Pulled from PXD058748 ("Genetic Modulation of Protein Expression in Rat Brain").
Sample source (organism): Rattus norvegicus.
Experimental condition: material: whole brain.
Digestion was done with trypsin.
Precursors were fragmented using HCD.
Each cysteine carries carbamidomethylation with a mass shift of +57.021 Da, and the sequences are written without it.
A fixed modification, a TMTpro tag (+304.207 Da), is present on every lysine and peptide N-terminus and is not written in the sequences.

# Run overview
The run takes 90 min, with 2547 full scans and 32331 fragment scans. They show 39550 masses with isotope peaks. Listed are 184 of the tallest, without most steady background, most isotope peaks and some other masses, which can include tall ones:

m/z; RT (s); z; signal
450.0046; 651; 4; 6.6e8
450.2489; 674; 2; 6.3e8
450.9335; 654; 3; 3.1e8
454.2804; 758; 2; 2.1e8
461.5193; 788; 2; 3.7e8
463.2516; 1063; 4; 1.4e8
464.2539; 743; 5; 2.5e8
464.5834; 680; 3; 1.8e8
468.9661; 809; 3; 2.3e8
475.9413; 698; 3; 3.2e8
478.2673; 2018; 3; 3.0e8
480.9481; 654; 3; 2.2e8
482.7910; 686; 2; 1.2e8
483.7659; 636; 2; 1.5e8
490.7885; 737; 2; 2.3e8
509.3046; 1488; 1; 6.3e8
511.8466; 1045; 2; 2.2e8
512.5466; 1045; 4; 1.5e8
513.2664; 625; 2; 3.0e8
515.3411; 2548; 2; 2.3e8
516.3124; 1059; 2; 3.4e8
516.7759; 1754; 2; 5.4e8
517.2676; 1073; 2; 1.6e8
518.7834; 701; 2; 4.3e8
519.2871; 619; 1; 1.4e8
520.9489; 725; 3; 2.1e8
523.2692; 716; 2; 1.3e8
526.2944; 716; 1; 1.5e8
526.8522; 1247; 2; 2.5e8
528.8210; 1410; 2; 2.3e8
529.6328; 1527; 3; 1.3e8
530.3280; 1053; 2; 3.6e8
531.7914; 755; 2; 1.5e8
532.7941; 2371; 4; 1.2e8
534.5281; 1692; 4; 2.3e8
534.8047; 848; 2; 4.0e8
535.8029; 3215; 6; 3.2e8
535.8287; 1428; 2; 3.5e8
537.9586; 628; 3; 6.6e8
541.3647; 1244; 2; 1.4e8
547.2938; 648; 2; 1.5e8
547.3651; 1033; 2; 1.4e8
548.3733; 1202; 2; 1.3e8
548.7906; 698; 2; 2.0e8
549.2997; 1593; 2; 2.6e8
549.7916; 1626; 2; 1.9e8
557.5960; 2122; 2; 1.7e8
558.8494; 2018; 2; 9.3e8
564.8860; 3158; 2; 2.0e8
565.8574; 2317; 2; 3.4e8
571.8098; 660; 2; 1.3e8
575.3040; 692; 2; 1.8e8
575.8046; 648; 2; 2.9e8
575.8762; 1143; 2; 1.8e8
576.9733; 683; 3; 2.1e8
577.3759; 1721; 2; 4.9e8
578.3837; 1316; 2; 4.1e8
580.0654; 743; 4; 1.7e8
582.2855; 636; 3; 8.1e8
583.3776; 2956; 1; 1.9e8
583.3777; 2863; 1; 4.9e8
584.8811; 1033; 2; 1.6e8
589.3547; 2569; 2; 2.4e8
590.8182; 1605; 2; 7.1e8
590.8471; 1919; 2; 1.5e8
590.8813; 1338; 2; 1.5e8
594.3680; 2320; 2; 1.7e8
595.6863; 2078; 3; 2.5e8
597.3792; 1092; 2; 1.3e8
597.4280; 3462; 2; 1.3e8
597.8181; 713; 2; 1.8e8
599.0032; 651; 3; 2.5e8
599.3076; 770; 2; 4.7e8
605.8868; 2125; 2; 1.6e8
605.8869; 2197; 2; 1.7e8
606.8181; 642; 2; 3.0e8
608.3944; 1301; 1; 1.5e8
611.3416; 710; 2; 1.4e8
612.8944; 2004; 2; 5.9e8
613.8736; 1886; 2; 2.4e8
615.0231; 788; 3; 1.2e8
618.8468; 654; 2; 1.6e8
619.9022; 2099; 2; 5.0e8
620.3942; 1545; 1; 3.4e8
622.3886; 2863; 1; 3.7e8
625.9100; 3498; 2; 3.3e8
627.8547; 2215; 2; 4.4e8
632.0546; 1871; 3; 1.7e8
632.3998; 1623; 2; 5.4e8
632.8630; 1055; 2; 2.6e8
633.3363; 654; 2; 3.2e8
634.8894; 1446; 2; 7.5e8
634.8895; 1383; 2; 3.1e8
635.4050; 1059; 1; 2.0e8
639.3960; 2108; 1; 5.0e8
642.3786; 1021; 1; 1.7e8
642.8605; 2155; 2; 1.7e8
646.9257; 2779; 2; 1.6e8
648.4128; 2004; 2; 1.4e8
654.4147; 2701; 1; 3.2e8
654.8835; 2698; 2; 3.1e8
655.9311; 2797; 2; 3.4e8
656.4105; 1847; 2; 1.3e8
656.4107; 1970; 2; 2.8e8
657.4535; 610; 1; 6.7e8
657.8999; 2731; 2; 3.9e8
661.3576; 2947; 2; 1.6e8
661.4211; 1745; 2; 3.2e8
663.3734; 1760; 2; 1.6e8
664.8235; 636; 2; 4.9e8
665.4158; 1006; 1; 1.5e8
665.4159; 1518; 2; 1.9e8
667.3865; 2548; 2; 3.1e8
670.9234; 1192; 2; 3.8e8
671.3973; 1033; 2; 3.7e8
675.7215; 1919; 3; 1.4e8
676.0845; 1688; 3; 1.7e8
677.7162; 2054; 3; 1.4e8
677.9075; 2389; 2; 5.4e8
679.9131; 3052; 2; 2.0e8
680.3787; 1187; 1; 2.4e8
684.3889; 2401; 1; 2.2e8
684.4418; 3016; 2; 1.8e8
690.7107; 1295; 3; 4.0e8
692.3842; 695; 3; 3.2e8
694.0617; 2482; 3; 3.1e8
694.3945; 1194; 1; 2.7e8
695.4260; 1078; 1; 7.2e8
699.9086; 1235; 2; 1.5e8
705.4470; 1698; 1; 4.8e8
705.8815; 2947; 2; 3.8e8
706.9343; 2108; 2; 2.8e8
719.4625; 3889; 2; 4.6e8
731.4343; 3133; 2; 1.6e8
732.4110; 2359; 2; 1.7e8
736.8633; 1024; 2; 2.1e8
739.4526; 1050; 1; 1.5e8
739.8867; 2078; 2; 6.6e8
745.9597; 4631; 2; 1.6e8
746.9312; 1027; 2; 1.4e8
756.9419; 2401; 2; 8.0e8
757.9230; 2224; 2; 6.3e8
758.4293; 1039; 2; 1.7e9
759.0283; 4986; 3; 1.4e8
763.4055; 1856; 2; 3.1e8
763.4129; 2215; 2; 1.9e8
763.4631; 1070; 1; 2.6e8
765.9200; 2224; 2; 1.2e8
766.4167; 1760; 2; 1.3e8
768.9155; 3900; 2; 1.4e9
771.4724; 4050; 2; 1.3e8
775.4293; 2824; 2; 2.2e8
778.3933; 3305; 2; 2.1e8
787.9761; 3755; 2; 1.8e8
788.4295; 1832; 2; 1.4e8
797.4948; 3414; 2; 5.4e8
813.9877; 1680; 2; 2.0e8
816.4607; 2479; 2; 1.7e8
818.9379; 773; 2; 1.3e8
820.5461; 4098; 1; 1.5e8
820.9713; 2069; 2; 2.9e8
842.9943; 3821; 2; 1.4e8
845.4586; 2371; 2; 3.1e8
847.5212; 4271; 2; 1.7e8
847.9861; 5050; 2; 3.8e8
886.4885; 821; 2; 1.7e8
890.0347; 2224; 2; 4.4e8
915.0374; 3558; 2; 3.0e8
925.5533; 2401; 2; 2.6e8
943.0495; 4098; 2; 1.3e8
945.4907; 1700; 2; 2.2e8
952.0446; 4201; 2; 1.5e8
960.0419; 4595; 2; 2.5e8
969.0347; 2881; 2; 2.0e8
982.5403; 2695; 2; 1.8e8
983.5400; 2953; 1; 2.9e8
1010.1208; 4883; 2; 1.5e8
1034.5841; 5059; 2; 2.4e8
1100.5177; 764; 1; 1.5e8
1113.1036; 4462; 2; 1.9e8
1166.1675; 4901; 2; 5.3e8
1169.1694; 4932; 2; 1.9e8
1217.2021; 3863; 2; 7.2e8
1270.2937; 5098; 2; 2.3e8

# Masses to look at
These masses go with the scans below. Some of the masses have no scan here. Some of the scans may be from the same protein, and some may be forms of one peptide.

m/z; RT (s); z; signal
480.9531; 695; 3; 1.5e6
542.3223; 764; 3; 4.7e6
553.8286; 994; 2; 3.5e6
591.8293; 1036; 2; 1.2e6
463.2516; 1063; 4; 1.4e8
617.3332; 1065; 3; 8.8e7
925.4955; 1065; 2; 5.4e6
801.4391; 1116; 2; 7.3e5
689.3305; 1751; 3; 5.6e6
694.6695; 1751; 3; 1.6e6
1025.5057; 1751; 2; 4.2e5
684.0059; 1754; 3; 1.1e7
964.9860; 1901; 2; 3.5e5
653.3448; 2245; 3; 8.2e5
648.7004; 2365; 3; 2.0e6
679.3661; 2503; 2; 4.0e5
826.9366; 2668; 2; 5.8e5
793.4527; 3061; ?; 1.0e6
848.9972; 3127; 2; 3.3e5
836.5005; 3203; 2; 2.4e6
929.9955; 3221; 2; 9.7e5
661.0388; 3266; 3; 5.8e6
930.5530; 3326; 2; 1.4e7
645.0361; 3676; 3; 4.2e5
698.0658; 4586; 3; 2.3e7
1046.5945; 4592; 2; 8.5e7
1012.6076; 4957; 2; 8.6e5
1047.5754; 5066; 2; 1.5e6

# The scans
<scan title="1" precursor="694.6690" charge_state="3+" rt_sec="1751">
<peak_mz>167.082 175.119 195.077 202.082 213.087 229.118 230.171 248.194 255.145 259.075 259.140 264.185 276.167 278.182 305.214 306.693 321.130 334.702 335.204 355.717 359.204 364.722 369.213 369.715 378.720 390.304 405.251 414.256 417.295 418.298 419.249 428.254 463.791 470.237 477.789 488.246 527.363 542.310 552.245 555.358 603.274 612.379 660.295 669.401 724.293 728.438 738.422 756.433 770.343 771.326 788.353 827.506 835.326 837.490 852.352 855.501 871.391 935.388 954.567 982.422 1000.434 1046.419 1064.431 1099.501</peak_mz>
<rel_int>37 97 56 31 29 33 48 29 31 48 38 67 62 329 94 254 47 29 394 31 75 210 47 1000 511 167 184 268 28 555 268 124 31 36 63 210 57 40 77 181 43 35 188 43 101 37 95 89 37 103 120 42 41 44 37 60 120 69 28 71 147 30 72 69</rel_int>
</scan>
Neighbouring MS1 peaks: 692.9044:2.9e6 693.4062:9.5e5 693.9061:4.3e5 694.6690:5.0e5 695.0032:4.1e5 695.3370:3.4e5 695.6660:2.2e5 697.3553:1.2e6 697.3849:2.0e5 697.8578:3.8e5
Assignment: IHGGSVVEM[+15.9949]QGDEM[+15.9949]TR
Confidence: 99%
Alternative assignments: -
Annotated peaks: [(175.119, "y1"), (202.082, "int GGS"), (229.118, "int VE"), (259.140, "y2-NH3"), (276.167, "y2"), (278.182, "b2²⁺"), (305.214, "intact tag"), (306.693, "b3²⁺"), (335.204, "b4²⁺"), (359.204, "y3-CH4SO"), (369.715, "b5-H2O²⁺"), (378.720, "b5²⁺"), (390.304, "a1"), (418.298, "b1"), (419.249, "b6-H2O²⁺"), (428.254, "b6²⁺"), (477.789, "b7²⁺"), (488.246, "y4-CH4SO"), (527.363, "a2"), (542.310, "b8²⁺"), (552.245, "y4"), (555.358, "b2"), (603.274, "y5-CH4SO"), (612.379, "b3"), (660.295, "y6-CH4SO"), (669.401, "b4"), (724.293, "y6"), (728.438, "a5"), (738.422, "b5-H2O"), (756.433, "b5"), (788.353, "y7-CH4SO"), (827.506, "a6"), (835.326, "y7-NH3"), (837.490, "b6-H2O"), (852.352, "y7"), (855.501, "b6"), (935.388, "y8-CH4SO"), (954.567, "b7"), (1064.431, "y9-CH4SO")]

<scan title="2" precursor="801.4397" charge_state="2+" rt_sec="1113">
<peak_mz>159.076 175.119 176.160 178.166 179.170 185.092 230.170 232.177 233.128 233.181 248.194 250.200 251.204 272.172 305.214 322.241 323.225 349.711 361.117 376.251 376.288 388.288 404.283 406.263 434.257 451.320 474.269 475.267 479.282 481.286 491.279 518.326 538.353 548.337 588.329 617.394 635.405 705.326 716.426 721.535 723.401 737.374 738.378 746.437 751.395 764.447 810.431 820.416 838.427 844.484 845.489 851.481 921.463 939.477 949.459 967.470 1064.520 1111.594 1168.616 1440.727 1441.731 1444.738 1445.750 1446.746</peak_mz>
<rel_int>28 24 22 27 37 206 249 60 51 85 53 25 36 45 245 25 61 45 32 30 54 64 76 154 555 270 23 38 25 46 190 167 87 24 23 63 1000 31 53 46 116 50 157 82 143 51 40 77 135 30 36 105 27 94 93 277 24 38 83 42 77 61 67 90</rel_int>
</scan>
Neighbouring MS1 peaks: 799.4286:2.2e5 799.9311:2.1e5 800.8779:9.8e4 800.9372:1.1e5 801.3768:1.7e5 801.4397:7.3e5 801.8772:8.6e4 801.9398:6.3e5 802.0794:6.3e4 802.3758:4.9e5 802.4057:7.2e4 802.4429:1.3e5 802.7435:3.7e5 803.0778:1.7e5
Assignment: EGPYSEPSK
Confidence: 99%
Alternative assignments: -
Annotated peaks: [(185.092, "int PS"), (305.214, "intact tag"), (406.263, "a1"), (434.257, "b1"), (451.320, "y1"), (491.279, "b2"), (538.353, "y2"), (588.329, "b3"), (617.394, "y3-H2O"), (635.405, "y3"), (723.401, "a4"), (746.437, "y4-H2O"), (751.395, "b4"), (764.447, "y4"), (810.431, "a5"), (820.416, "b5-H2O"), (838.427, "b5"), (851.481, "y5"), (939.477, "a6"), (949.459, "b6-H2O"), (967.470, "b6"), (1064.520, "b7"), (1111.594, "y7"), (1168.616, "y8")]

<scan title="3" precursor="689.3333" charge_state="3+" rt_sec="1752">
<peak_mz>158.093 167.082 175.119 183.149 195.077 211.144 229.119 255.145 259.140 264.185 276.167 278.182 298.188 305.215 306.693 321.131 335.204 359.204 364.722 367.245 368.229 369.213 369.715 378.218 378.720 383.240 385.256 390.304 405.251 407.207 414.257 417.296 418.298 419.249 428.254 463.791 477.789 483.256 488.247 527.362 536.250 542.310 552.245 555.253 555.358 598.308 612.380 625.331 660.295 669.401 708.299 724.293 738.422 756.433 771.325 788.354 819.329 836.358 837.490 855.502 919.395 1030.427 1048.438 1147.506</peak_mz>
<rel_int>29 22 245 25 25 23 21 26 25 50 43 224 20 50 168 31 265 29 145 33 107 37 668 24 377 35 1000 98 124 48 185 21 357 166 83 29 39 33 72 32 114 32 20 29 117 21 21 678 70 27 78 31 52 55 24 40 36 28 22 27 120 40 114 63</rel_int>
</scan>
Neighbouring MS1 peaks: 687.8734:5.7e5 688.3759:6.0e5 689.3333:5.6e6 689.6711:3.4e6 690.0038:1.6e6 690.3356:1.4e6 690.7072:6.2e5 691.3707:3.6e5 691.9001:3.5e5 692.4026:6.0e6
Compared with scan 1, this peptide measures about 16.01 Da lighter. The peaks in common include that scan's b5, b5²⁺, b6, b6²⁺, b7²⁺, b8²⁺, y1 and y2. Shifted by that mass: scan 1's y4 to 536.250, y6 to 708.299, y7 to 836.358.
Assignment: IHGGSVVEM[+15.9949]QGDEMTR
Confidence: 90%
Alternative assignments: -
Annotated peaks: [(158.093, "y1-NH3"), (175.119, "y1"), (229.119, "int VE"), (259.140, "y2-NH3"), (276.167, "y2"), (278.182, "b2²⁺"), (305.215, "intact tag"), (306.693, "b3²⁺"), (335.204, "b4²⁺"), (369.715, "b5-H2O²⁺"), (378.720, "b5²⁺"), (390.304, "a1"), (407.207, "y3"), (418.298, "b1"), (419.249, "b6-H2O²⁺"), (428.254, "b6²⁺"), (477.789, "b7²⁺"), (527.362, "a2"), (536.250, "y4"), (542.310, "b8²⁺"), (555.358, "b2"), (612.380, "b3"), (669.401, "b4"), (708.299, "y6"), (738.422, "b5-H2O"), (756.433, "b5"), (819.329, "y7-NH3"), (836.358, "y7"), (837.490, "b6-H2O"), (855.502, "b6"), (919.395, "y8-CH4SO"), (1048.438, "y9-CH4SO"), (1147.506, "y10-CH4SO")]

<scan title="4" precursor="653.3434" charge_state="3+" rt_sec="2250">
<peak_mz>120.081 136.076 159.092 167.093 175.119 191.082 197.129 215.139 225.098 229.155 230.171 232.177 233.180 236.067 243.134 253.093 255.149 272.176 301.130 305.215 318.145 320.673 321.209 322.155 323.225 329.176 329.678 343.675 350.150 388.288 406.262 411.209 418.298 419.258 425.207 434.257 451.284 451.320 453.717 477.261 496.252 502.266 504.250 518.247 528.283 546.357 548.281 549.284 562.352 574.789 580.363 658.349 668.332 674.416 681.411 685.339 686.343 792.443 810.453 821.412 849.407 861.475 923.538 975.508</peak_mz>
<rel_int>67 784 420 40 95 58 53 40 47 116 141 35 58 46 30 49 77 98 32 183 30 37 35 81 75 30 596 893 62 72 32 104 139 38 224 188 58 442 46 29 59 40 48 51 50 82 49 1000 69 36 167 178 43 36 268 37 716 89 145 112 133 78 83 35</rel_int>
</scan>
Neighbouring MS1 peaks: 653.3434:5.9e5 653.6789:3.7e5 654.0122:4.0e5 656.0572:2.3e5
Assignment: EDHYWLETEK
Confidence: 99%
Alternative assignments: -
Annotated peaks: [(136.076, "Imm-Y"), (159.092, "Imm-W"), (215.139, "int LE-CO"), (225.098, "int DH-CO"), (243.134, "int LE"), (253.093, "int DH"), (301.130, "int HY"), (305.215, "intact tag"), (322.155, "int YW-CO"), (343.675, "b3²⁺"), (350.150, "int YW"), (406.262, "a1"), (425.207, "b4²⁺"), (434.257, "b1"), (451.320, "y1"), (518.247, "b5²⁺"), (549.284, "b2"), (562.352, "y2-H2O"), (574.789, "b6²⁺"), (580.363, "y2"), (658.349, "a3"), (668.332, "b3-H2O"), (681.411, "y3"), (686.343, "b3"), (792.443, "y4-H2O"), (810.453, "y4"), (821.412, "a4"), (849.407, "b4"), (923.538, "y5")]

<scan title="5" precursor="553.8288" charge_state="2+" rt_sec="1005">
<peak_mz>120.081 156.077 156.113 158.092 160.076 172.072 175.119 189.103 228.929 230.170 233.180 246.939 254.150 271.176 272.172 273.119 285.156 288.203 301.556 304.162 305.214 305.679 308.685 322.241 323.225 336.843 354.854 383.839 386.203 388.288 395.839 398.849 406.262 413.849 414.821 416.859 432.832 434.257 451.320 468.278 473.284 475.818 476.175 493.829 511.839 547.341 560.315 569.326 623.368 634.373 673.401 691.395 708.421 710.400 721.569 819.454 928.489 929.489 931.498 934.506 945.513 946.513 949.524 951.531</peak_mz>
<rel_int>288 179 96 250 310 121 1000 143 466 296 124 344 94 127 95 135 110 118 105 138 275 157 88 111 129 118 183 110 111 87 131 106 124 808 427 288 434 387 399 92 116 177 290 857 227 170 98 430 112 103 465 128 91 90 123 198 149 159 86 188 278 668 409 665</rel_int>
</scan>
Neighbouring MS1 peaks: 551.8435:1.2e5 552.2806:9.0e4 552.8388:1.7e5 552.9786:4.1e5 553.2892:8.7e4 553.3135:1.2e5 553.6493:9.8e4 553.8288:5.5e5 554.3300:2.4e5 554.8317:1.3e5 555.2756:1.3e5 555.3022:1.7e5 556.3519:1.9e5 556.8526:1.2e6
Assignment: EISGQLR
Confidence: 99%
Alternative assignments: -
Annotated peaks: [(158.092, "y1-NH3"), (175.119, "y1"), (271.176, "y2-NH3"), (273.119, "int SGQ"), (288.203, "y2"), (305.214, "intact tag"), (386.203, "int ISGQ"), (406.262, "a1"), (434.257, "b1"), (473.284, "y4"), (547.341, "b2"), (560.315, "y5"), (634.373, "b3"), (673.401, "y6"), (691.395, "b4"), (819.454, "b5")]

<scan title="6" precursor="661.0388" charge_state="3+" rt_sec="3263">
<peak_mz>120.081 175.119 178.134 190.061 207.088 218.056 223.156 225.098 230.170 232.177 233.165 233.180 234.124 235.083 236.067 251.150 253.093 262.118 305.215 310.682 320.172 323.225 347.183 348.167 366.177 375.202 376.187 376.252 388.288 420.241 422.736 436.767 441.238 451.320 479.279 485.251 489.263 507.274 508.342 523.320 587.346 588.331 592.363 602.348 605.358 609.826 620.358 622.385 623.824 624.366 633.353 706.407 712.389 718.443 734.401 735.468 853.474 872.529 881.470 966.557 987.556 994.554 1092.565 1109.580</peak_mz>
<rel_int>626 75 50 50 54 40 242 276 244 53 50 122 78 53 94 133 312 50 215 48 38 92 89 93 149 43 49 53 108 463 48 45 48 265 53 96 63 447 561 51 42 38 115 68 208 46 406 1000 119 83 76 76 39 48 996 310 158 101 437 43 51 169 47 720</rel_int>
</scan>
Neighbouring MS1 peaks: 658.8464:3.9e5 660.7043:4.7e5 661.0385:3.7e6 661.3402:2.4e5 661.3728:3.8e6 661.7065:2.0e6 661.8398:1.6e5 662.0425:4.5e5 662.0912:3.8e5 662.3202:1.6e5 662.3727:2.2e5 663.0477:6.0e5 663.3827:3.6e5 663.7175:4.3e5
Assignment: DSINFLDHINGK
Confidence: 99%
Alternative assignments: -
Annotated peaks: [(120.081, "Imm-F"), (223.156, "int HI-CO"), (225.098, "int DH-CO"), (234.124, "int NF-CO"), (251.150, "int HI"), (253.093, "int DH"), (262.118, "int NF"), (305.215, "intact tag"), (366.177, "int LDH"), (375.202, "int INF"), (376.187, "int FLD"), (420.241, "b1"), (436.767, "y5²⁺"), (451.320, "y1"), (479.279, "a2"), (489.263, "b2-H2O"), (507.274, "b2"), (508.342, "y2"), (592.363, "a3"), (602.348, "b3-H2O"), (605.358, "y3-NH3"), (620.358, "b3"), (622.385, "y3"), (623.824, "b8²⁺"), (706.407, "a4"), (718.443, "y4-NH3"), (734.401, "b4"), (735.468, "y4"), (853.474, "a5"), (872.529, "y5"), (881.470, "b5"), (966.557, "a6"), (987.556, "y6"), (994.554, "b6"), (1109.580, "b7")]

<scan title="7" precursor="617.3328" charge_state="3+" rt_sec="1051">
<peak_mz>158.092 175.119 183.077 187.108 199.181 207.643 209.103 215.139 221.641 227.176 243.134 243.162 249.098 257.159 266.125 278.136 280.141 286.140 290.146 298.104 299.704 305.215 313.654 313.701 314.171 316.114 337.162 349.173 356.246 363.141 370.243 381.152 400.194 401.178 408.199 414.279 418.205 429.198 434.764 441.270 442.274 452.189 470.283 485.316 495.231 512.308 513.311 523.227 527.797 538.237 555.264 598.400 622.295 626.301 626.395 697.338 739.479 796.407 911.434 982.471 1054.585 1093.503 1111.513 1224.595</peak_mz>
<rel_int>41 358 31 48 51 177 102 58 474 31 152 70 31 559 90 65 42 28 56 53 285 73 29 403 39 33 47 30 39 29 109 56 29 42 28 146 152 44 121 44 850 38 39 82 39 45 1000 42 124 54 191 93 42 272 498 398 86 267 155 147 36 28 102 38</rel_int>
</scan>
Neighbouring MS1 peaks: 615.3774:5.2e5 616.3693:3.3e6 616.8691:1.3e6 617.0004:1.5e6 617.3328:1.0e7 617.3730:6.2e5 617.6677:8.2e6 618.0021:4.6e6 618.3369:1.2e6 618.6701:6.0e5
Assignment: HALLEADVAAHQDR
Confidence: 99%
Alternative assignments: -
Annotated peaks: [(158.092, "y1-NH3"), (175.119, "y1"), (199.181, "int LL-CO"), (209.103, "int AH"), (215.139, "int LE-CO"), (221.641, "b1²⁺"), (227.176, "int LL"), (243.134, "int LE"), (257.159, "b2²⁺"), (266.125, "int HQ"), (278.136, "y4²⁺"), (280.141, "int AAH"), (286.140, "int ADV"), (290.146, "y2"), (298.104, "int EAD-H2O"), (305.215, "intact tag"), (313.654, "y5²⁺"), (313.701, "b3²⁺"), (314.171, "int LEA"), (316.114, "int EAD"), (337.162, "int AHQ"), (349.173, "y6²⁺"), (370.243, "b4²⁺"), (381.152, "int HQD"), (400.194, "y3-H2O"), (401.178, "y3-NH3"), (408.199, "int AAHQ"), (414.279, "a1"), (418.205, "y3"), (429.198, "int LEAD"), (434.764, "b5²⁺"), (442.274, "b1"), (452.189, "int AHQD"), (470.283, "b6²⁺"), (485.316, "a2"), (513.311, "b2"), (527.797, "b7²⁺"), (538.237, "y4-NH3"), (555.264, "y4"), (598.400, "a3"), (626.301, "y5"), (626.395, "b3"), (697.338, "y6"), (739.479, "b4"), (796.407, "y7"), (911.434, "y8"), (982.471, "y9"), (1054.585, "b7"), (1093.503, "y10-H2O"), (1111.513, "y10"), (1224.595, "y11")]

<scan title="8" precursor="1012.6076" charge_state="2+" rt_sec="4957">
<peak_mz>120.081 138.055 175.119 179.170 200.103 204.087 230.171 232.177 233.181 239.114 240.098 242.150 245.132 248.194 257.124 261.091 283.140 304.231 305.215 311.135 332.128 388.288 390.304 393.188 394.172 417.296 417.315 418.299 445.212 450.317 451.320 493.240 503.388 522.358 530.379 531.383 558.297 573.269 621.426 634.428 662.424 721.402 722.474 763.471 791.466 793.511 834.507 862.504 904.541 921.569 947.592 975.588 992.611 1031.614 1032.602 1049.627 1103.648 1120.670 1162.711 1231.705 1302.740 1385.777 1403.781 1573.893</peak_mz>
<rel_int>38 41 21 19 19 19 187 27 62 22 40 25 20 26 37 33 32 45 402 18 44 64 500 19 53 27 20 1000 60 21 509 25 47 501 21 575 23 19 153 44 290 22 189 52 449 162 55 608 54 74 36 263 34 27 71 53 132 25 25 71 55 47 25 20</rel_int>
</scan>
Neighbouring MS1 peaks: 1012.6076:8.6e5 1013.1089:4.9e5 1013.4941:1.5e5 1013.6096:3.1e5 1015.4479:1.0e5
Assignment: IIMEAIQQATVAK
Confidence: 99%
Alternative assignments: -
Annotated peaks: [(200.103, "int QA"), (242.150, "int IQ"), (245.132, "int IM"), (257.124, "int QQ"), (261.091, "int ME"), (305.215, "intact tag"), (332.128, "int MEA"), (390.304, "a1"), (418.299, "b1"), (445.212, "int IMEA"), (451.320, "y1"), (503.388, "a2"), (522.358, "y2"), (531.383, "b2"), (621.426, "y3"), (634.428, "a3"), (662.424, "b3"), (722.474, "y4"), (763.471, "a4"), (791.466, "b4"), (793.511, "y5"), (834.507, "a5"), (862.504, "b5"), (904.541, "y6-NH3"), (921.569, "y6"), (947.592, "a6"), (975.588, "b6"), (1031.614, "y7-H2O"), (1032.602, "y7-NH3"), (1049.627, "y7"), (1103.648, "b7"), (1162.711, "y8"), (1231.705, "b8"), (1302.740, "b9"), (1385.777, "b10-H2O"), (1403.781, "b10"), (1573.893, "b12")]

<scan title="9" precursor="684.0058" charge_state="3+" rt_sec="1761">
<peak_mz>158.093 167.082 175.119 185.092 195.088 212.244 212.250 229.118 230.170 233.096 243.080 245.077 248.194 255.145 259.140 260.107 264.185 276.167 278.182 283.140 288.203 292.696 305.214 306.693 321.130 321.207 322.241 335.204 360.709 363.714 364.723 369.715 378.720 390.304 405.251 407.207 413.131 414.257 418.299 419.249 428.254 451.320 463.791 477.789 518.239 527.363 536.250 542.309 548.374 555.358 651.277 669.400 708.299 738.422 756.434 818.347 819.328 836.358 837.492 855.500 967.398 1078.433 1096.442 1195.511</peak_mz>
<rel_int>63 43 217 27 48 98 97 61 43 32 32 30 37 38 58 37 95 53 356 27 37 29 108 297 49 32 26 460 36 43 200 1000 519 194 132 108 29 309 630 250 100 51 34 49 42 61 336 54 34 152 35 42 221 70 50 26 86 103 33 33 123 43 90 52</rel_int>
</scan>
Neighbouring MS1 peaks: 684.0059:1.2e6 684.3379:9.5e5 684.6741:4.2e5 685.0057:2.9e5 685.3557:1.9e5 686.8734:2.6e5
Compared with scan 3, this peptide measures about 15.98 Da lighter. Recurring here: that scan's b7²⁺, b8²⁺, y1, y2, y3, y4, y6 and y7.
Assignment: IHGGSVVEMQGDEMTR
Confidence: 99%
Alternative assignments: -
Annotated peaks: [(158.093, "y1-NH3"), (175.119, "y1"), (195.088, "int HG"), (229.118, "int VE"), (233.096, "int MT"), (245.077, "int DE"), (259.140, "y2-NH3"), (260.107, "int MQ"), (276.167, "y2"), (278.182, "b2²⁺"), (305.214, "intact tag"), (306.693, "b3²⁺"), (335.204, "b4²⁺"), (369.715, "b5-H2O²⁺"), (378.720, "b5²⁺"), (390.304, "a1"), (407.207, "y3"), (418.299, "b1"), (419.249, "b6-H2O²⁺"), (428.254, "b6²⁺"), (477.789, "b7²⁺"), (518.239, "y4-H2O"), (527.363, "a2"), (536.250, "y4"), (542.309, "b8²⁺"), (555.358, "b2"), (651.277, "y5"), (669.400, "b4"), (708.299, "y6"), (738.422, "b5-H2O"), (756.434, "b5"), (818.347, "y7-H2O"), (819.328, "y7-NH3"), (836.358, "y7"), (837.492, "b6-H2O"), (855.500, "b6"), (967.398, "y8"), (1078.433, "y9-H2O"), (1096.442, "y9"), (1195.511, "y10")]

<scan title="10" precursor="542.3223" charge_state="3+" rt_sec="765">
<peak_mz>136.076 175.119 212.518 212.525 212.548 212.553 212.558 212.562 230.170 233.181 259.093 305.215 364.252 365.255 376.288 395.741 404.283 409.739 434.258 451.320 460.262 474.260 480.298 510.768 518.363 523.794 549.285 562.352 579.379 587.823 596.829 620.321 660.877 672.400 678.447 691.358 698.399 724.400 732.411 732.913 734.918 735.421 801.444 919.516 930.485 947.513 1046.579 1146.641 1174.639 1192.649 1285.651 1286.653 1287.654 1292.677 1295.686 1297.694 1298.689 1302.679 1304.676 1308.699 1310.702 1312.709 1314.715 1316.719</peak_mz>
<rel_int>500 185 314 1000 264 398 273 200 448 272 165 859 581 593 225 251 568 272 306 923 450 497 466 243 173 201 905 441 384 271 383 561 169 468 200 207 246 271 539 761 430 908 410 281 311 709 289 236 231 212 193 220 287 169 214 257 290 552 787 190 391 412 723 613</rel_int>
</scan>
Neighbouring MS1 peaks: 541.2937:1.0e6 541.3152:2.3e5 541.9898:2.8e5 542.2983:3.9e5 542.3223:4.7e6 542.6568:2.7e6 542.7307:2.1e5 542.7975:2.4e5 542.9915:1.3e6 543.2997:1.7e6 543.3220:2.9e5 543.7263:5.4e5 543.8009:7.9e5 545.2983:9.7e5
Assignment: VREEEVQK
Confidence: 95%
Alternative assignments: -
Annotated peaks: [(305.215, "intact tag"), (376.288, "a1"), (404.283, "b1"), (409.739, "b4²⁺"), (451.320, "y1"), (474.260, "b5²⁺"), (523.794, "b6²⁺"), (562.352, "y2-NH3"), (579.379, "y2"), (587.823, "b7²⁺"), (672.400, "b3-NH3"), (678.447, "y3"), (801.444, "b4-NH3"), (919.516, "a5"), (930.485, "b5-NH3"), (947.513, "b5"), (1046.579, "b6"), (1146.641, "a7"), (1174.639, "b7")]

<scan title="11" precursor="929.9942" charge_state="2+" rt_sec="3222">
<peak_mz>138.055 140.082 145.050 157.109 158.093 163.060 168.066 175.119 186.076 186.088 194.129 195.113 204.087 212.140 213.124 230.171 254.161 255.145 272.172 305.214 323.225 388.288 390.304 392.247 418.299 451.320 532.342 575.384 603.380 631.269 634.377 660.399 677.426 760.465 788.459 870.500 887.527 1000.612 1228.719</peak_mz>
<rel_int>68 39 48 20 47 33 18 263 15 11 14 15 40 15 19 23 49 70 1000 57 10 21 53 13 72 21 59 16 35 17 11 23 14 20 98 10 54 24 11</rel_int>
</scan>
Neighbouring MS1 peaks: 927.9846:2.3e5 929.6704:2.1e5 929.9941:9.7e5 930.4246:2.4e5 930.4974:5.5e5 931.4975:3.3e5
Assignment: LNAGQVLLDEDDPR
Confidence: 99%
Alternative assignments: -
Annotated peaks: [(157.109, "y1-H2O"), (158.093, "y1-NH3"), (175.119, "y1"), (186.088, "int NA"), (254.161, "y2-H2O"), (255.145, "y2-NH3"), (272.172, "y2"), (305.214, "intact tag"), (390.304, "a1"), (418.299, "b1"), (532.342, "b2"), (575.384, "a3"), (603.380, "b3"), (631.269, "y5"), (660.399, "b4"), (760.465, "a5"), (788.459, "b5"), (870.500, "b6-NH3"), (887.527, "b6"), (1000.612, "b7"), (1228.719, "b9")]

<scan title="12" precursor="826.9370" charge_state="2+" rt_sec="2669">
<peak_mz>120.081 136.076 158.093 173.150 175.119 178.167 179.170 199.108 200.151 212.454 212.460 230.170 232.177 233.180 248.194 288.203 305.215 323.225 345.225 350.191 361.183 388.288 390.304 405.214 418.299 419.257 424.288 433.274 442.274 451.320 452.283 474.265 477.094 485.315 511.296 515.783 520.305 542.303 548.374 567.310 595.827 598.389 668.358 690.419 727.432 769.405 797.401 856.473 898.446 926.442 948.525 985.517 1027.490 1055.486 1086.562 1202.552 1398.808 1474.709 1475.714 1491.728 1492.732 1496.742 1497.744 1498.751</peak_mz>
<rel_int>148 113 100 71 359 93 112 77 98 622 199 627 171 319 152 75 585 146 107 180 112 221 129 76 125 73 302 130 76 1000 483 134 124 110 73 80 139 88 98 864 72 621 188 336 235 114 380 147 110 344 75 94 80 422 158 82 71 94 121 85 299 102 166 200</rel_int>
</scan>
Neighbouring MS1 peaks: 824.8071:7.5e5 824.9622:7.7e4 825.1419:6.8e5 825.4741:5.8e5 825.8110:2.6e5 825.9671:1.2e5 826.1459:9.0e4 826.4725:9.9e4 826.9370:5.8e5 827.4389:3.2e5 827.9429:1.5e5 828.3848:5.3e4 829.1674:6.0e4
Assignment: FDTEEEFK
Confidence: 99%
Alternative assignments: -
Annotated peaks: [(120.081, "Imm-F"), (305.215, "intact tag"), (424.288, "a1"), (451.320, "y1"), (452.283, "b1"), (567.310, "b2"), (598.389, "y2"), (668.358, "b3"), (727.432, "y3"), (769.405, "a4"), (797.401, "b4"), (856.473, "y4"), (898.446, "a5"), (926.442, "b5"), (985.517, "y5"), (1027.490, "a6"), (1055.486, "b6"), (1086.562, "y6"), (1202.552, "b7")]

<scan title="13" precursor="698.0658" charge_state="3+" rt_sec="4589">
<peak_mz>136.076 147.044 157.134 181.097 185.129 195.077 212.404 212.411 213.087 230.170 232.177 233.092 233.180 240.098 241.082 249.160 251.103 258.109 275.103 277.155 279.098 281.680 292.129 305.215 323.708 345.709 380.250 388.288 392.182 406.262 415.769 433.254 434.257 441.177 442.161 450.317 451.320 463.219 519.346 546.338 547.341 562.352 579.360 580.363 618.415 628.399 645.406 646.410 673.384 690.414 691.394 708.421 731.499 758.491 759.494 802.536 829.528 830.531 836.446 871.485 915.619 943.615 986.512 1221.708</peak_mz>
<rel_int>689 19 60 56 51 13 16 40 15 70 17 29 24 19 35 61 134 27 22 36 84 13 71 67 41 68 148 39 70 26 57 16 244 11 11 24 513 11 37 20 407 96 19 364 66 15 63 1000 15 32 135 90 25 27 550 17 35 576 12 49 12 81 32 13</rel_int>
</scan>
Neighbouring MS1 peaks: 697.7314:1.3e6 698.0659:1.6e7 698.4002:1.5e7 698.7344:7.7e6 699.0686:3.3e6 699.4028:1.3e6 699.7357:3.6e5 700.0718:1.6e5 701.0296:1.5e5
Assignment: ELVLALYDYQEK
Confidence: 99%
Alternative assignments: -
Annotated peaks: [(136.076, "Imm-Y"), (157.134, "int LA-CO"), (185.129, "int LA"), (240.098, "int QE-H2O"), (249.160, "int LY-CO"), (251.103, "int YD-CO"), (258.109, "int QE"), (277.155, "int LY"), (279.098, "int YD"), (281.680, "y2-H2O²⁺"), (292.129, "int YQ"), (305.215, "intact tag"), (345.709, "y3-H2O²⁺"), (392.182, "int LYD"), (406.262, "a1"), (434.257, "b1"), (442.161, "int YDY"), (451.320, "y1"), (463.219, "int ALYD"), (519.346, "a2"), (547.341, "b2"), (562.352, "y2-H2O"), (580.363, "y2"), (618.415, "a3"), (628.399, "b3-H2O"), (646.410, "b3"), (690.414, "y3-H2O"), (691.394, "y3-NH3"), (708.421, "y3"), (731.499, "a4"), (759.494, "b4"), (802.536, "a5"), (830.531, "b5"), (871.485, "y4"), (915.619, "a6"), (943.615, "b6"), (986.512, "y5"), (1221.708, "b8")]

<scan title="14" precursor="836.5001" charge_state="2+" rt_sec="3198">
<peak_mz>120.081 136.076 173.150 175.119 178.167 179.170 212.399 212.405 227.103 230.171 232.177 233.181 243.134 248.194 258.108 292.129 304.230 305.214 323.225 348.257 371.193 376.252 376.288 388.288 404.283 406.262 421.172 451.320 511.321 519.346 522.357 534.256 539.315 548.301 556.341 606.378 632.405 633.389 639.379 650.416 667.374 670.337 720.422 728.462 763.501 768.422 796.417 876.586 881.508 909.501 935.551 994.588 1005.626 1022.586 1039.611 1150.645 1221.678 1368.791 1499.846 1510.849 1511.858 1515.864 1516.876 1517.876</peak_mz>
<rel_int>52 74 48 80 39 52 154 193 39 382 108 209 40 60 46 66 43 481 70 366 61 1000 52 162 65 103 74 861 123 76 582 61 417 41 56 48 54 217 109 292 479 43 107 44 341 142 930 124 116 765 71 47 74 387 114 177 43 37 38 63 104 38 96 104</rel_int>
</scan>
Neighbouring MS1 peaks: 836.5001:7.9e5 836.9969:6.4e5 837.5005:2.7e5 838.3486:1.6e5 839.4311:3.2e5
Assignment: AQYELIQAK
Confidence: 75%
Alternative assignments: -
Annotated peaks: [(136.076, "Imm-Y"), (243.134, "int EL"), (292.129, "int QY"), (305.214, "intact tag"), (348.257, "a1"), (376.252, "b1"), (421.172, "int QYE"), (451.320, "y1"), (522.357, "y2"), (534.256, "int QYEL"), (632.405, "y3-H2O"), (633.389, "y3-NH3"), (639.379, "a3"), (650.416, "y3"), (667.374, "b3"), (763.501, "y4"), (768.422, "a4"), (796.417, "b4"), (876.586, "y5"), (881.508, "a5"), (909.501, "b5"), (994.588, "a6"), (1005.626, "y6"), (1022.586, "b6"), (1150.645, "b7"), (1221.678, "b8")]

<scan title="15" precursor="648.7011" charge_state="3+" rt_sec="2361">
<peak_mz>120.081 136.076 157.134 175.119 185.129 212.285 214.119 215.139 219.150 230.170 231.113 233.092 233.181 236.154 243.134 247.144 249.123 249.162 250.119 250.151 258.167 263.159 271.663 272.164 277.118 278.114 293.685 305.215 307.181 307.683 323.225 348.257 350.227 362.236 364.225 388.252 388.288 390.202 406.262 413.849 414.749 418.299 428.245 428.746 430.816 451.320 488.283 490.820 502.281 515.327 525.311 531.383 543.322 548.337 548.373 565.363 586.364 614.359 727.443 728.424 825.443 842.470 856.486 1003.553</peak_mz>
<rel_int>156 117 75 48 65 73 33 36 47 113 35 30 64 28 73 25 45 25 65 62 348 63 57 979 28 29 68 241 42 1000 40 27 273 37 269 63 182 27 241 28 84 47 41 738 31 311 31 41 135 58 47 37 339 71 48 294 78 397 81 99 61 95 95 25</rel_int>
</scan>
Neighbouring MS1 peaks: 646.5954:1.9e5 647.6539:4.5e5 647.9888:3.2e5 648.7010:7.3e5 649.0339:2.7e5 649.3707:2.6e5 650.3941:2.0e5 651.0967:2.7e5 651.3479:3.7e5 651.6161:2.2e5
Assignment: THAIEFVNYNK
Confidence: 99%
Alternative assignments: -
Annotated peaks: [(120.081, "Imm-F"), (136.076, "Imm-Y"), (157.134, "int AI-CO"), (185.129, "int AI"), (214.119, "int VN"), (215.139, "int IE-CO"), (219.150, "int FV-CO"), (243.134, "int IE"), (247.144, "int FV"), (249.123, "int EF-CO"), (250.119, "int NY-CO"), (263.159, "b2-H2O²⁺"), (272.164, "b2²⁺"), (277.118, "int EF"), (278.114, "int NY"), (305.215, "intact tag"), (307.683, "b3²⁺"), (364.225, "b4²⁺"), (390.202, "int IEF"), (406.262, "b1"), (428.746, "b5²⁺"), (451.320, "y1"), (502.281, "b6²⁺"), (515.327, "a2"), (525.311, "b2-H2O"), (543.322, "b2"), (548.337, "y2-NH3"), (565.363, "y2"), (586.364, "a3"), (614.359, "b3"), (727.443, "b4"), (728.424, "y3"), (825.443, "y4-NH3"), (842.470, "y4"), (856.486, "b5"), (1003.553, "b6")]

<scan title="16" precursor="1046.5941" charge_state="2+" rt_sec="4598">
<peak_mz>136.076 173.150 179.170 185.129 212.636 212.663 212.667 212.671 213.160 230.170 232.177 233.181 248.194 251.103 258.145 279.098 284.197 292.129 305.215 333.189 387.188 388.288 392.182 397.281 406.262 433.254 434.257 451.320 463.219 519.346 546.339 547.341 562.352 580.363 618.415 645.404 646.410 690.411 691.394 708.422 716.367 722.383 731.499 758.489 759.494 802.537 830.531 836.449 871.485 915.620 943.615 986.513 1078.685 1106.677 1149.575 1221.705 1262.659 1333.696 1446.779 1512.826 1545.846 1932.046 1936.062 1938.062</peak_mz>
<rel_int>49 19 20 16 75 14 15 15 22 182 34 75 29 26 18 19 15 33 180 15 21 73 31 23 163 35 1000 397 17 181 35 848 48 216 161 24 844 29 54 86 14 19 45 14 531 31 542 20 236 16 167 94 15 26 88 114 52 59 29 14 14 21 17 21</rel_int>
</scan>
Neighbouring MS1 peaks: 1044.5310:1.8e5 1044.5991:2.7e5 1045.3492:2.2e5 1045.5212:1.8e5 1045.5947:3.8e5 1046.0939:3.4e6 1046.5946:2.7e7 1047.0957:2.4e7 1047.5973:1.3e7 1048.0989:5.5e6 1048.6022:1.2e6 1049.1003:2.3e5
The same neutral mass as scan 13, at another charge and at about the same time. Shared peaks include that scan's b5, b6, b8, y1, y2, y3, y4 and y5.
Assignment: ELVLALYDYQEK
Confidence: 99%
Alternative assignments: -
Annotated peaks: [(136.076, "Imm-Y"), (185.129, "int LA"), (213.160, "int LV"), (251.103, "int YD-CO"), (279.098, "int YD"), (284.197, "int VLA"), (292.129, "int YQ"), (305.215, "intact tag"), (392.182, "int LYD"), (397.281, "int LVLA"), (406.262, "a1"), (434.257, "b1"), (451.320, "y1"), (463.219, "int ALYD"), (519.346, "a2"), (547.341, "b2"), (562.352, "y2-H2O"), (580.363, "y2"), (618.415, "a3"), (646.410, "b3"), (690.411, "y3-H2O"), (691.394, "y3-NH3"), (708.422, "y3"), (731.499, "a4"), (759.494, "b4"), (802.537, "a5"), (830.531, "b5"), (871.485, "y4"), (915.620, "a6"), (943.615, "b6"), (986.513, "y5"), (1078.685, "a7"), (1106.677, "b7"), (1149.575, "y6"), (1221.705, "b8"), (1262.659, "y7"), (1333.696, "y8"), (1446.779, "y9"), (1512.826, "b10"), (1545.846, "y10")]

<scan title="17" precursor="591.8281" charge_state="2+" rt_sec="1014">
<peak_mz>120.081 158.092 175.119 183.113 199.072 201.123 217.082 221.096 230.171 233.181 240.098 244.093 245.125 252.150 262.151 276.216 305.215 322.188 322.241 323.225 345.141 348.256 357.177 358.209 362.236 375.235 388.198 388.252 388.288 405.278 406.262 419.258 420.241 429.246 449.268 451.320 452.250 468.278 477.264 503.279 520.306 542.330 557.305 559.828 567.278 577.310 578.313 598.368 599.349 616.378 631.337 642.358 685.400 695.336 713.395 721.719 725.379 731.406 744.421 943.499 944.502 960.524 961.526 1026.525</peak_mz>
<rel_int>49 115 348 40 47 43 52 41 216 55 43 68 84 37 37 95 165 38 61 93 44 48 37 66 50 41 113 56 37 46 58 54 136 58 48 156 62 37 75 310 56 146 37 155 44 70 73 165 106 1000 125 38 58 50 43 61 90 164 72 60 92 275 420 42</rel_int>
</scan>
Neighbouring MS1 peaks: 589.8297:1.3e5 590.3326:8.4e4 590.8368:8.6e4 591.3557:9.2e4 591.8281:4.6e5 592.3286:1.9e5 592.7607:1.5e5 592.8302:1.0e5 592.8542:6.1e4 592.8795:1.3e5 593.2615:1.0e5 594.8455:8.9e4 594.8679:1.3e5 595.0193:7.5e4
Assignment: M[+15.9949]DQIISR
Confidence: 99%
Alternative assignments: -
Annotated peaks: [(158.092, "y1-NH3"), (175.119, "y1"), (245.125, "y2-NH3"), (262.151, "y2"), (305.215, "intact tag"), (357.177, "int DQI"), (358.209, "y3-NH3"), (375.235, "y3"), (452.250, "b1"), (503.279, "b2-CH4SO"), (559.828, "p-CH4SO²⁺"), (567.278, "b2"), (598.368, "y5-H2O"), (599.349, "y5-NH3"), (616.378, "y5"), (631.337, "b3-CH4SO"), (695.336, "b3"), (713.395, "y6-H2O"), (731.406, "y6"), (744.421, "b4-CH4SO")]

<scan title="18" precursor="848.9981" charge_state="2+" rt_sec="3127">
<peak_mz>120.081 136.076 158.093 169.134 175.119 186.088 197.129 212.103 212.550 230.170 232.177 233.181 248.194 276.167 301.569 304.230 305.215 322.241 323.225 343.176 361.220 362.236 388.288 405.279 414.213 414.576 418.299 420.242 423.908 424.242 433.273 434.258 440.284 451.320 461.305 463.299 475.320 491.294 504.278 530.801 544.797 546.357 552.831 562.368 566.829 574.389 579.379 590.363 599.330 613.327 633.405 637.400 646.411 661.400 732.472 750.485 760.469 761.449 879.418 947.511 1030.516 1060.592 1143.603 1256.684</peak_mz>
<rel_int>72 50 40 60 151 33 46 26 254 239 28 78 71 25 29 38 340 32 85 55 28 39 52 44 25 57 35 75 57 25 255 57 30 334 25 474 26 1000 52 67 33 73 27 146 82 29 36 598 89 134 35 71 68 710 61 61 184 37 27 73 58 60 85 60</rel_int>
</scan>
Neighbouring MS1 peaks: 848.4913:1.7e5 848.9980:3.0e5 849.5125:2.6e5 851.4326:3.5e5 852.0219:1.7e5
Assignment: QITNADLWK
Confidence: 90%
Alternative assignments: -
Annotated peaks: [(305.215, "intact tag"), (405.279, "a1"), (433.273, "b1"), (451.320, "y1"), (546.357, "b2"), (637.400, "y2"), (732.472, "y3-H2O"), (750.485, "y3"), (761.449, "b4"), (947.511, "b6"), (1060.592, "b7")]

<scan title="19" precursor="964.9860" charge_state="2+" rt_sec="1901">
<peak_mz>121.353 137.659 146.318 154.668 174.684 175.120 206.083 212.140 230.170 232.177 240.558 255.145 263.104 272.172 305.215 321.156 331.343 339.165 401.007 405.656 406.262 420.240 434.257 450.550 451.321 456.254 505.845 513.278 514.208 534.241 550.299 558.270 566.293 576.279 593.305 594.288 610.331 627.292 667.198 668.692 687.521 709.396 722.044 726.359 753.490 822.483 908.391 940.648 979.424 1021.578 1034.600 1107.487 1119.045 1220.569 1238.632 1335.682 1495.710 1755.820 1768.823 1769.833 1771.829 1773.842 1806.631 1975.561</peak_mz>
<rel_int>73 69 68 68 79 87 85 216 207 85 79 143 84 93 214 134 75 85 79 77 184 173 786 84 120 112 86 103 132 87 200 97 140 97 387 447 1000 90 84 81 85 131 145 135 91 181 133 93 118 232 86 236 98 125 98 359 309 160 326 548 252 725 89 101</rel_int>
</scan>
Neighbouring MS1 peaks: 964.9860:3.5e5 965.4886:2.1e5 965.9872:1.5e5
Assignment: ECPGCAQLVPGPSPR
Confidence: 99%
Alternative assignments: -
Annotated peaks: [(175.120, "y1"), (255.145, "y2-NH3"), (272.172, "y2"), (305.215, "intact tag"), (339.165, "int PGPS"), (406.262, "a1"), (434.257, "b1"), (456.254, "y4"), (513.278, "y5"), (514.208, "int PGCAQ"), (566.293, "a2"), (576.279, "b2-H2O"), (593.305, "y6-NH3"), (594.288, "b2"), (610.331, "y6"), (627.292, "int PGCAQL"), (709.396, "y7"), (822.483, "y8"), (908.391, "b5"), (979.424, "b6"), (1021.578, "y10"), (1107.487, "b7"), (1220.569, "b8"), (1238.632, "y12"), (1335.682, "y13"), (1495.710, "y14")]

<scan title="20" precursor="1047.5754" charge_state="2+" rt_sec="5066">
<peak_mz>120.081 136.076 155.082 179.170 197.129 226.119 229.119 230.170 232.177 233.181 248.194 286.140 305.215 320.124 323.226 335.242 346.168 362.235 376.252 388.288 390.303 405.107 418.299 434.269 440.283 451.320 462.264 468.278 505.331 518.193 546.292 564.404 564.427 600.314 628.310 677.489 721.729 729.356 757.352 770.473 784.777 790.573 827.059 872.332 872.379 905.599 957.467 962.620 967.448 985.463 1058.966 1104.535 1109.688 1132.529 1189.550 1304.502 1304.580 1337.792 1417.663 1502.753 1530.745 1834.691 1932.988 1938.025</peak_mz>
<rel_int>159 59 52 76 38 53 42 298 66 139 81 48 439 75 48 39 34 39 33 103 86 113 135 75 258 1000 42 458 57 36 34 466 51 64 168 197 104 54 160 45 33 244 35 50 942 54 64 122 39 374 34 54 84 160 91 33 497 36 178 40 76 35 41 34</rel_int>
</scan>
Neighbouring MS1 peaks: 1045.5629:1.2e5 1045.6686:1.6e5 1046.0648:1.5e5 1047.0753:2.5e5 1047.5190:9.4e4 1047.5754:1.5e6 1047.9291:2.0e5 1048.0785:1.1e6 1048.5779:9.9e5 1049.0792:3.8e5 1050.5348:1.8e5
Assignment: YCEDLFGDLLLK
Confidence: 99%
Alternative assignments: -
Annotated peaks: [(120.081, "Imm-F"), (136.076, "Imm-Y"), (229.119, "int DL"), (286.140, "int GDL"), (305.215, "intact tag"), (320.124, "int FGD"), (405.107, "int CED"), (440.283, "a1"), (451.320, "y1"), (468.278, "b1"), (518.193, "int CEDL"), (564.404, "y2"), (600.314, "a2"), (628.310, "b2"), (677.489, "y3"), (729.356, "a3"), (757.352, "b3"), (790.573, "y4"), (872.379, "b4"), (905.599, "y5"), (957.467, "a5"), (962.620, "y6"), (967.448, "b5-H2O"), (985.463, "b5"), (1104.535, "a6"), (1109.688, "y7"), (1132.529, "b6"), (1189.550, "b7"), (1304.580, "b8"), (1337.792, "y9"), (1417.663, "b9"), (1502.753, "a10"), (1530.745, "b10")]

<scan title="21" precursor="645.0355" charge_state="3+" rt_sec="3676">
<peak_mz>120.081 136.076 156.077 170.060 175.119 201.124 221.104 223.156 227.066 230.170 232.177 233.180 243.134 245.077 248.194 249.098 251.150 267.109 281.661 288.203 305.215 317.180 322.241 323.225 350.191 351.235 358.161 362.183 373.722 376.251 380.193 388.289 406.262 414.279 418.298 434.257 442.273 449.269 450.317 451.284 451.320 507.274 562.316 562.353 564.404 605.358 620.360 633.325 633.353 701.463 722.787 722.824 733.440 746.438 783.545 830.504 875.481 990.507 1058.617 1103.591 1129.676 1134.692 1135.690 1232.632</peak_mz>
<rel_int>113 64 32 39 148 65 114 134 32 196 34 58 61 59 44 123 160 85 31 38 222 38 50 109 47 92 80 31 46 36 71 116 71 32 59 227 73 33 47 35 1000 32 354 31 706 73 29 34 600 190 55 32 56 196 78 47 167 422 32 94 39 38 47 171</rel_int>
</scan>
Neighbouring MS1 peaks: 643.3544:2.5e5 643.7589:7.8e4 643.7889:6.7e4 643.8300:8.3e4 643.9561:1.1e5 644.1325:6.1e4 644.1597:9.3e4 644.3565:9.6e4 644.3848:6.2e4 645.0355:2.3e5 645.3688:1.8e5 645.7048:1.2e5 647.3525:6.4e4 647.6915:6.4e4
Assignment: EQALEDLEHLK
Confidence: 99%
Alternative assignments: -
Annotated peaks: [(223.156, "int HL-CO"), (227.066, "int ED-H2O"), (243.134, "int LE"), (245.077, "int ED"), (249.098, "int EH-H2O"), (251.150, "int HL"), (267.109, "int EH"), (305.215, "intact tag"), (351.235, "y3²⁺"), (358.161, "int LED"), (362.183, "int LEH-H2O"), (380.193, "int LEH"), (406.262, "a1"), (434.257, "b1"), (451.320, "y1"), (562.316, "b2"), (564.404, "y2"), (605.358, "a3"), (633.353, "b3"), (701.463, "y3"), (746.438, "b4"), (830.504, "y4"), (875.481, "b5"), (990.507, "b6"), (1058.617, "y6"), (1103.591, "b7"), (1232.632, "b8")]

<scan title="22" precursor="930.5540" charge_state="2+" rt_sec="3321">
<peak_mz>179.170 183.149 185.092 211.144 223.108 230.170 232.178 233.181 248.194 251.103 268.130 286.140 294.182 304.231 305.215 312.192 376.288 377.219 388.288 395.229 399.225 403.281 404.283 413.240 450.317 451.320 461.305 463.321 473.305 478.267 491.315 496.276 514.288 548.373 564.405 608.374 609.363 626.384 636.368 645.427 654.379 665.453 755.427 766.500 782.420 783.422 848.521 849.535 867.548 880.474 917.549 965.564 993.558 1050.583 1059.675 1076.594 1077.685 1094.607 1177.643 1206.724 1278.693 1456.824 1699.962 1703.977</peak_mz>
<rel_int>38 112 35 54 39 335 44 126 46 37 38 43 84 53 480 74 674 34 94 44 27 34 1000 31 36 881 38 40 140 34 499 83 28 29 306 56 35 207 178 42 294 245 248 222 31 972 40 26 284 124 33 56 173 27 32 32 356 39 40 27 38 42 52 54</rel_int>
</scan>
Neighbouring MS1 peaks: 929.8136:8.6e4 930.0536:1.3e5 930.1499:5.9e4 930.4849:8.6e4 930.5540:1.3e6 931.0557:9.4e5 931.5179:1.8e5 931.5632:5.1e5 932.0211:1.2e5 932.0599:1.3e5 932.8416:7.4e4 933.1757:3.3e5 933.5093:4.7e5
Assignment: VSYEPITTTLK
Confidence: 99%
Alternative assignments: -
Annotated peaks: [(183.149, "int PI-CO"), (211.144, "int PI"), (223.108, "int SY-CO"), (251.103, "int SY"), (294.182, "int PIT-H2O"), (305.215, "intact tag"), (312.192, "int PIT"), (376.288, "a1"), (404.283, "b1"), (413.240, "int PITT"), (451.320, "y1"), (463.321, "a2"), (473.305, "b2-H2O"), (491.315, "b2"), (514.288, "int PITTT"), (564.405, "y2"), (626.384, "a3"), (636.368, "b3-H2O"), (654.379, "b3"), (665.453, "y3"), (755.427, "a4"), (766.500, "y4"), (783.422, "b4"), (849.535, "y5-H2O"), (867.548, "y5"), (880.474, "b5"), (965.564, "a6"), (993.558, "b6"), (1059.675, "y7-H2O"), (1076.594, "b7-H2O"), (1077.685, "y7"), (1094.607, "b7"), (1177.643, "b8-H2O"), (1206.724, "y8"), (1278.693, "b9-H2O"), (1456.824, "y10")]

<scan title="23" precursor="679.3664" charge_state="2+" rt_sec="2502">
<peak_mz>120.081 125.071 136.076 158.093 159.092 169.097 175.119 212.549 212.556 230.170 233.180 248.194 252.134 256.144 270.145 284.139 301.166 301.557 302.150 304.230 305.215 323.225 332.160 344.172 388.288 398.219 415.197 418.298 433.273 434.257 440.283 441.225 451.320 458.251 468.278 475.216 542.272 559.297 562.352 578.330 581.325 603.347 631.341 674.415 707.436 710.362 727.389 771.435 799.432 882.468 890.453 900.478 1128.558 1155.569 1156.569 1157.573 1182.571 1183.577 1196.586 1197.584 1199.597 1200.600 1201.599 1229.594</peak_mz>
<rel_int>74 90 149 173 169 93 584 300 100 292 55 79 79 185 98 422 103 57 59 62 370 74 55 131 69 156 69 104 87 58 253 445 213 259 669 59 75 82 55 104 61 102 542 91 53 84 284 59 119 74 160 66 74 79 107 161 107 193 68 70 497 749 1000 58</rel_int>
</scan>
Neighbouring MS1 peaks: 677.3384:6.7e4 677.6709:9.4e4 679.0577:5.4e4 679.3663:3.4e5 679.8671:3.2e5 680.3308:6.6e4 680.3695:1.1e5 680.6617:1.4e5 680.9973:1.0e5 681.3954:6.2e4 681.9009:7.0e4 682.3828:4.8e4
Assignment: YYPATPWR
Confidence: 98%
Alternative assignments: -
Annotated peaks: [(136.076, "Imm-Y"), (158.093, "y1-NH3"), (159.092, "Imm-W"), (175.119, "y1"), (252.134, "int PAT-H2O"), (270.145, "int PAT"), (305.215, "intact tag"), (332.160, "int YPA"), (344.172, "y2-NH3"), (440.283, "a1"), (441.225, "y3-NH3"), (458.251, "y3"), (468.278, "b1"), (542.272, "y4-NH3"), (559.297, "y4"), (603.347, "a2"), (631.341, "b2"), (710.362, "y6-NH3"), (727.389, "y6"), (771.435, "a4"), (799.432, "b4"), (882.468, "b5-H2O"), (890.453, "y7"), (900.478, "b5")]

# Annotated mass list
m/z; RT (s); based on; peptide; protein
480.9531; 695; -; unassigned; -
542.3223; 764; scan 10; VREEEVQK; Golgb1
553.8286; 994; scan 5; EISGQLR; Smg1
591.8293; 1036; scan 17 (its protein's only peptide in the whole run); M[+15.9949]DQIISR; RCG23054 (A6KN79) (rests on one peptide)
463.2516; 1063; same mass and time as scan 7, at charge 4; HALLEADVAAHQDR; Sptan1
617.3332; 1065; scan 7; HALLEADVAAHQDR; Sptan1
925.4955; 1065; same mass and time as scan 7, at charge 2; HALLEADVAAHQDR; Sptan1
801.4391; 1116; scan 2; EGPYSEPSK; Pakap
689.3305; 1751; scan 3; IHGGSVVEM[+15.9949]QGDEMTR; Idh1
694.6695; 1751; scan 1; IHGGSVVEM[+15.9949]QGDEM[+15.9949]TR; Idh1
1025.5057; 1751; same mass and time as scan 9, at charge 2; IHGGSVVEMQGDEMTR; Idh1
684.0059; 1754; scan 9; IHGGSVVEMQGDEMTR; Idh1
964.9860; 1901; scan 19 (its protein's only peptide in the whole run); ECPGCAQLVPGPSPR; Nsmf (rests on one peptide)
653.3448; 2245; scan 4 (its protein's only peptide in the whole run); EDHYWLETEK; Anpep (rests on one peptide)
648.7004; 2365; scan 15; THAIEFVNYNK; Plcb4
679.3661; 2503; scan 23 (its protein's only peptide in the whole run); YYPATPWR; Cacna2d2 (rests on one peptide)
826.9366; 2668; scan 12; FDTEEEFK; Rars1
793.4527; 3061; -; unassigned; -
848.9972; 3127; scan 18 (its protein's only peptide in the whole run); QITNADLWK; Tdrd7 (rests on one peptide)
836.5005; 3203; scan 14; AQYELIQAK (uncertain); -
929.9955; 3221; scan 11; LNAGQVLLDEDDPR; Smg1
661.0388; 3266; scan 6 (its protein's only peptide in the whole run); DSINFLDHINGK; Zmat2 (rests on one peptide)
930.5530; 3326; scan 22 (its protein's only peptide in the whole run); VSYEPITTTLK; Scn2a (or a close relative) (rests on one peptide)
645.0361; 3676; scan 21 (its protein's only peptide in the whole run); EQALEDLEHLK; Ikbkg (rests on one peptide)
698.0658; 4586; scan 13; ELVLALYDYQEK; Sptan1
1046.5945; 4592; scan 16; ELVLALYDYQEK; Sptan1
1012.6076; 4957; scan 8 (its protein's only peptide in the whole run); IIMEAIQQATVAK; Pnpt1 (rests on one peptide)
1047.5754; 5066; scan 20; YCEDLFGDLLLK; Plcb4

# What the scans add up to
- Scans 5 and 11: 2 peptides of Serine/threonine-protein kinase SMG1 (Smg1, A0A8I6GK52). These scans cover residues 1536-1542 and 1755-1768 of its 3658 residues.
- Scans 7, 13 and 16: 2 peptides of Spectrin alpha chain, non-erythrocytic 1 (Sptan1, P16086). These scans cover residues 720-733 and 970-981 of its 2472 residues.
- Scans 15 and 20: 2 peptides of 1-phosphatidylinositol 4,5-bisphosphate phosphodiesterase beta-4 (Plcb4, Q9QW07). These scans cover residues 423-434 and 606-616 of its 1175 residues.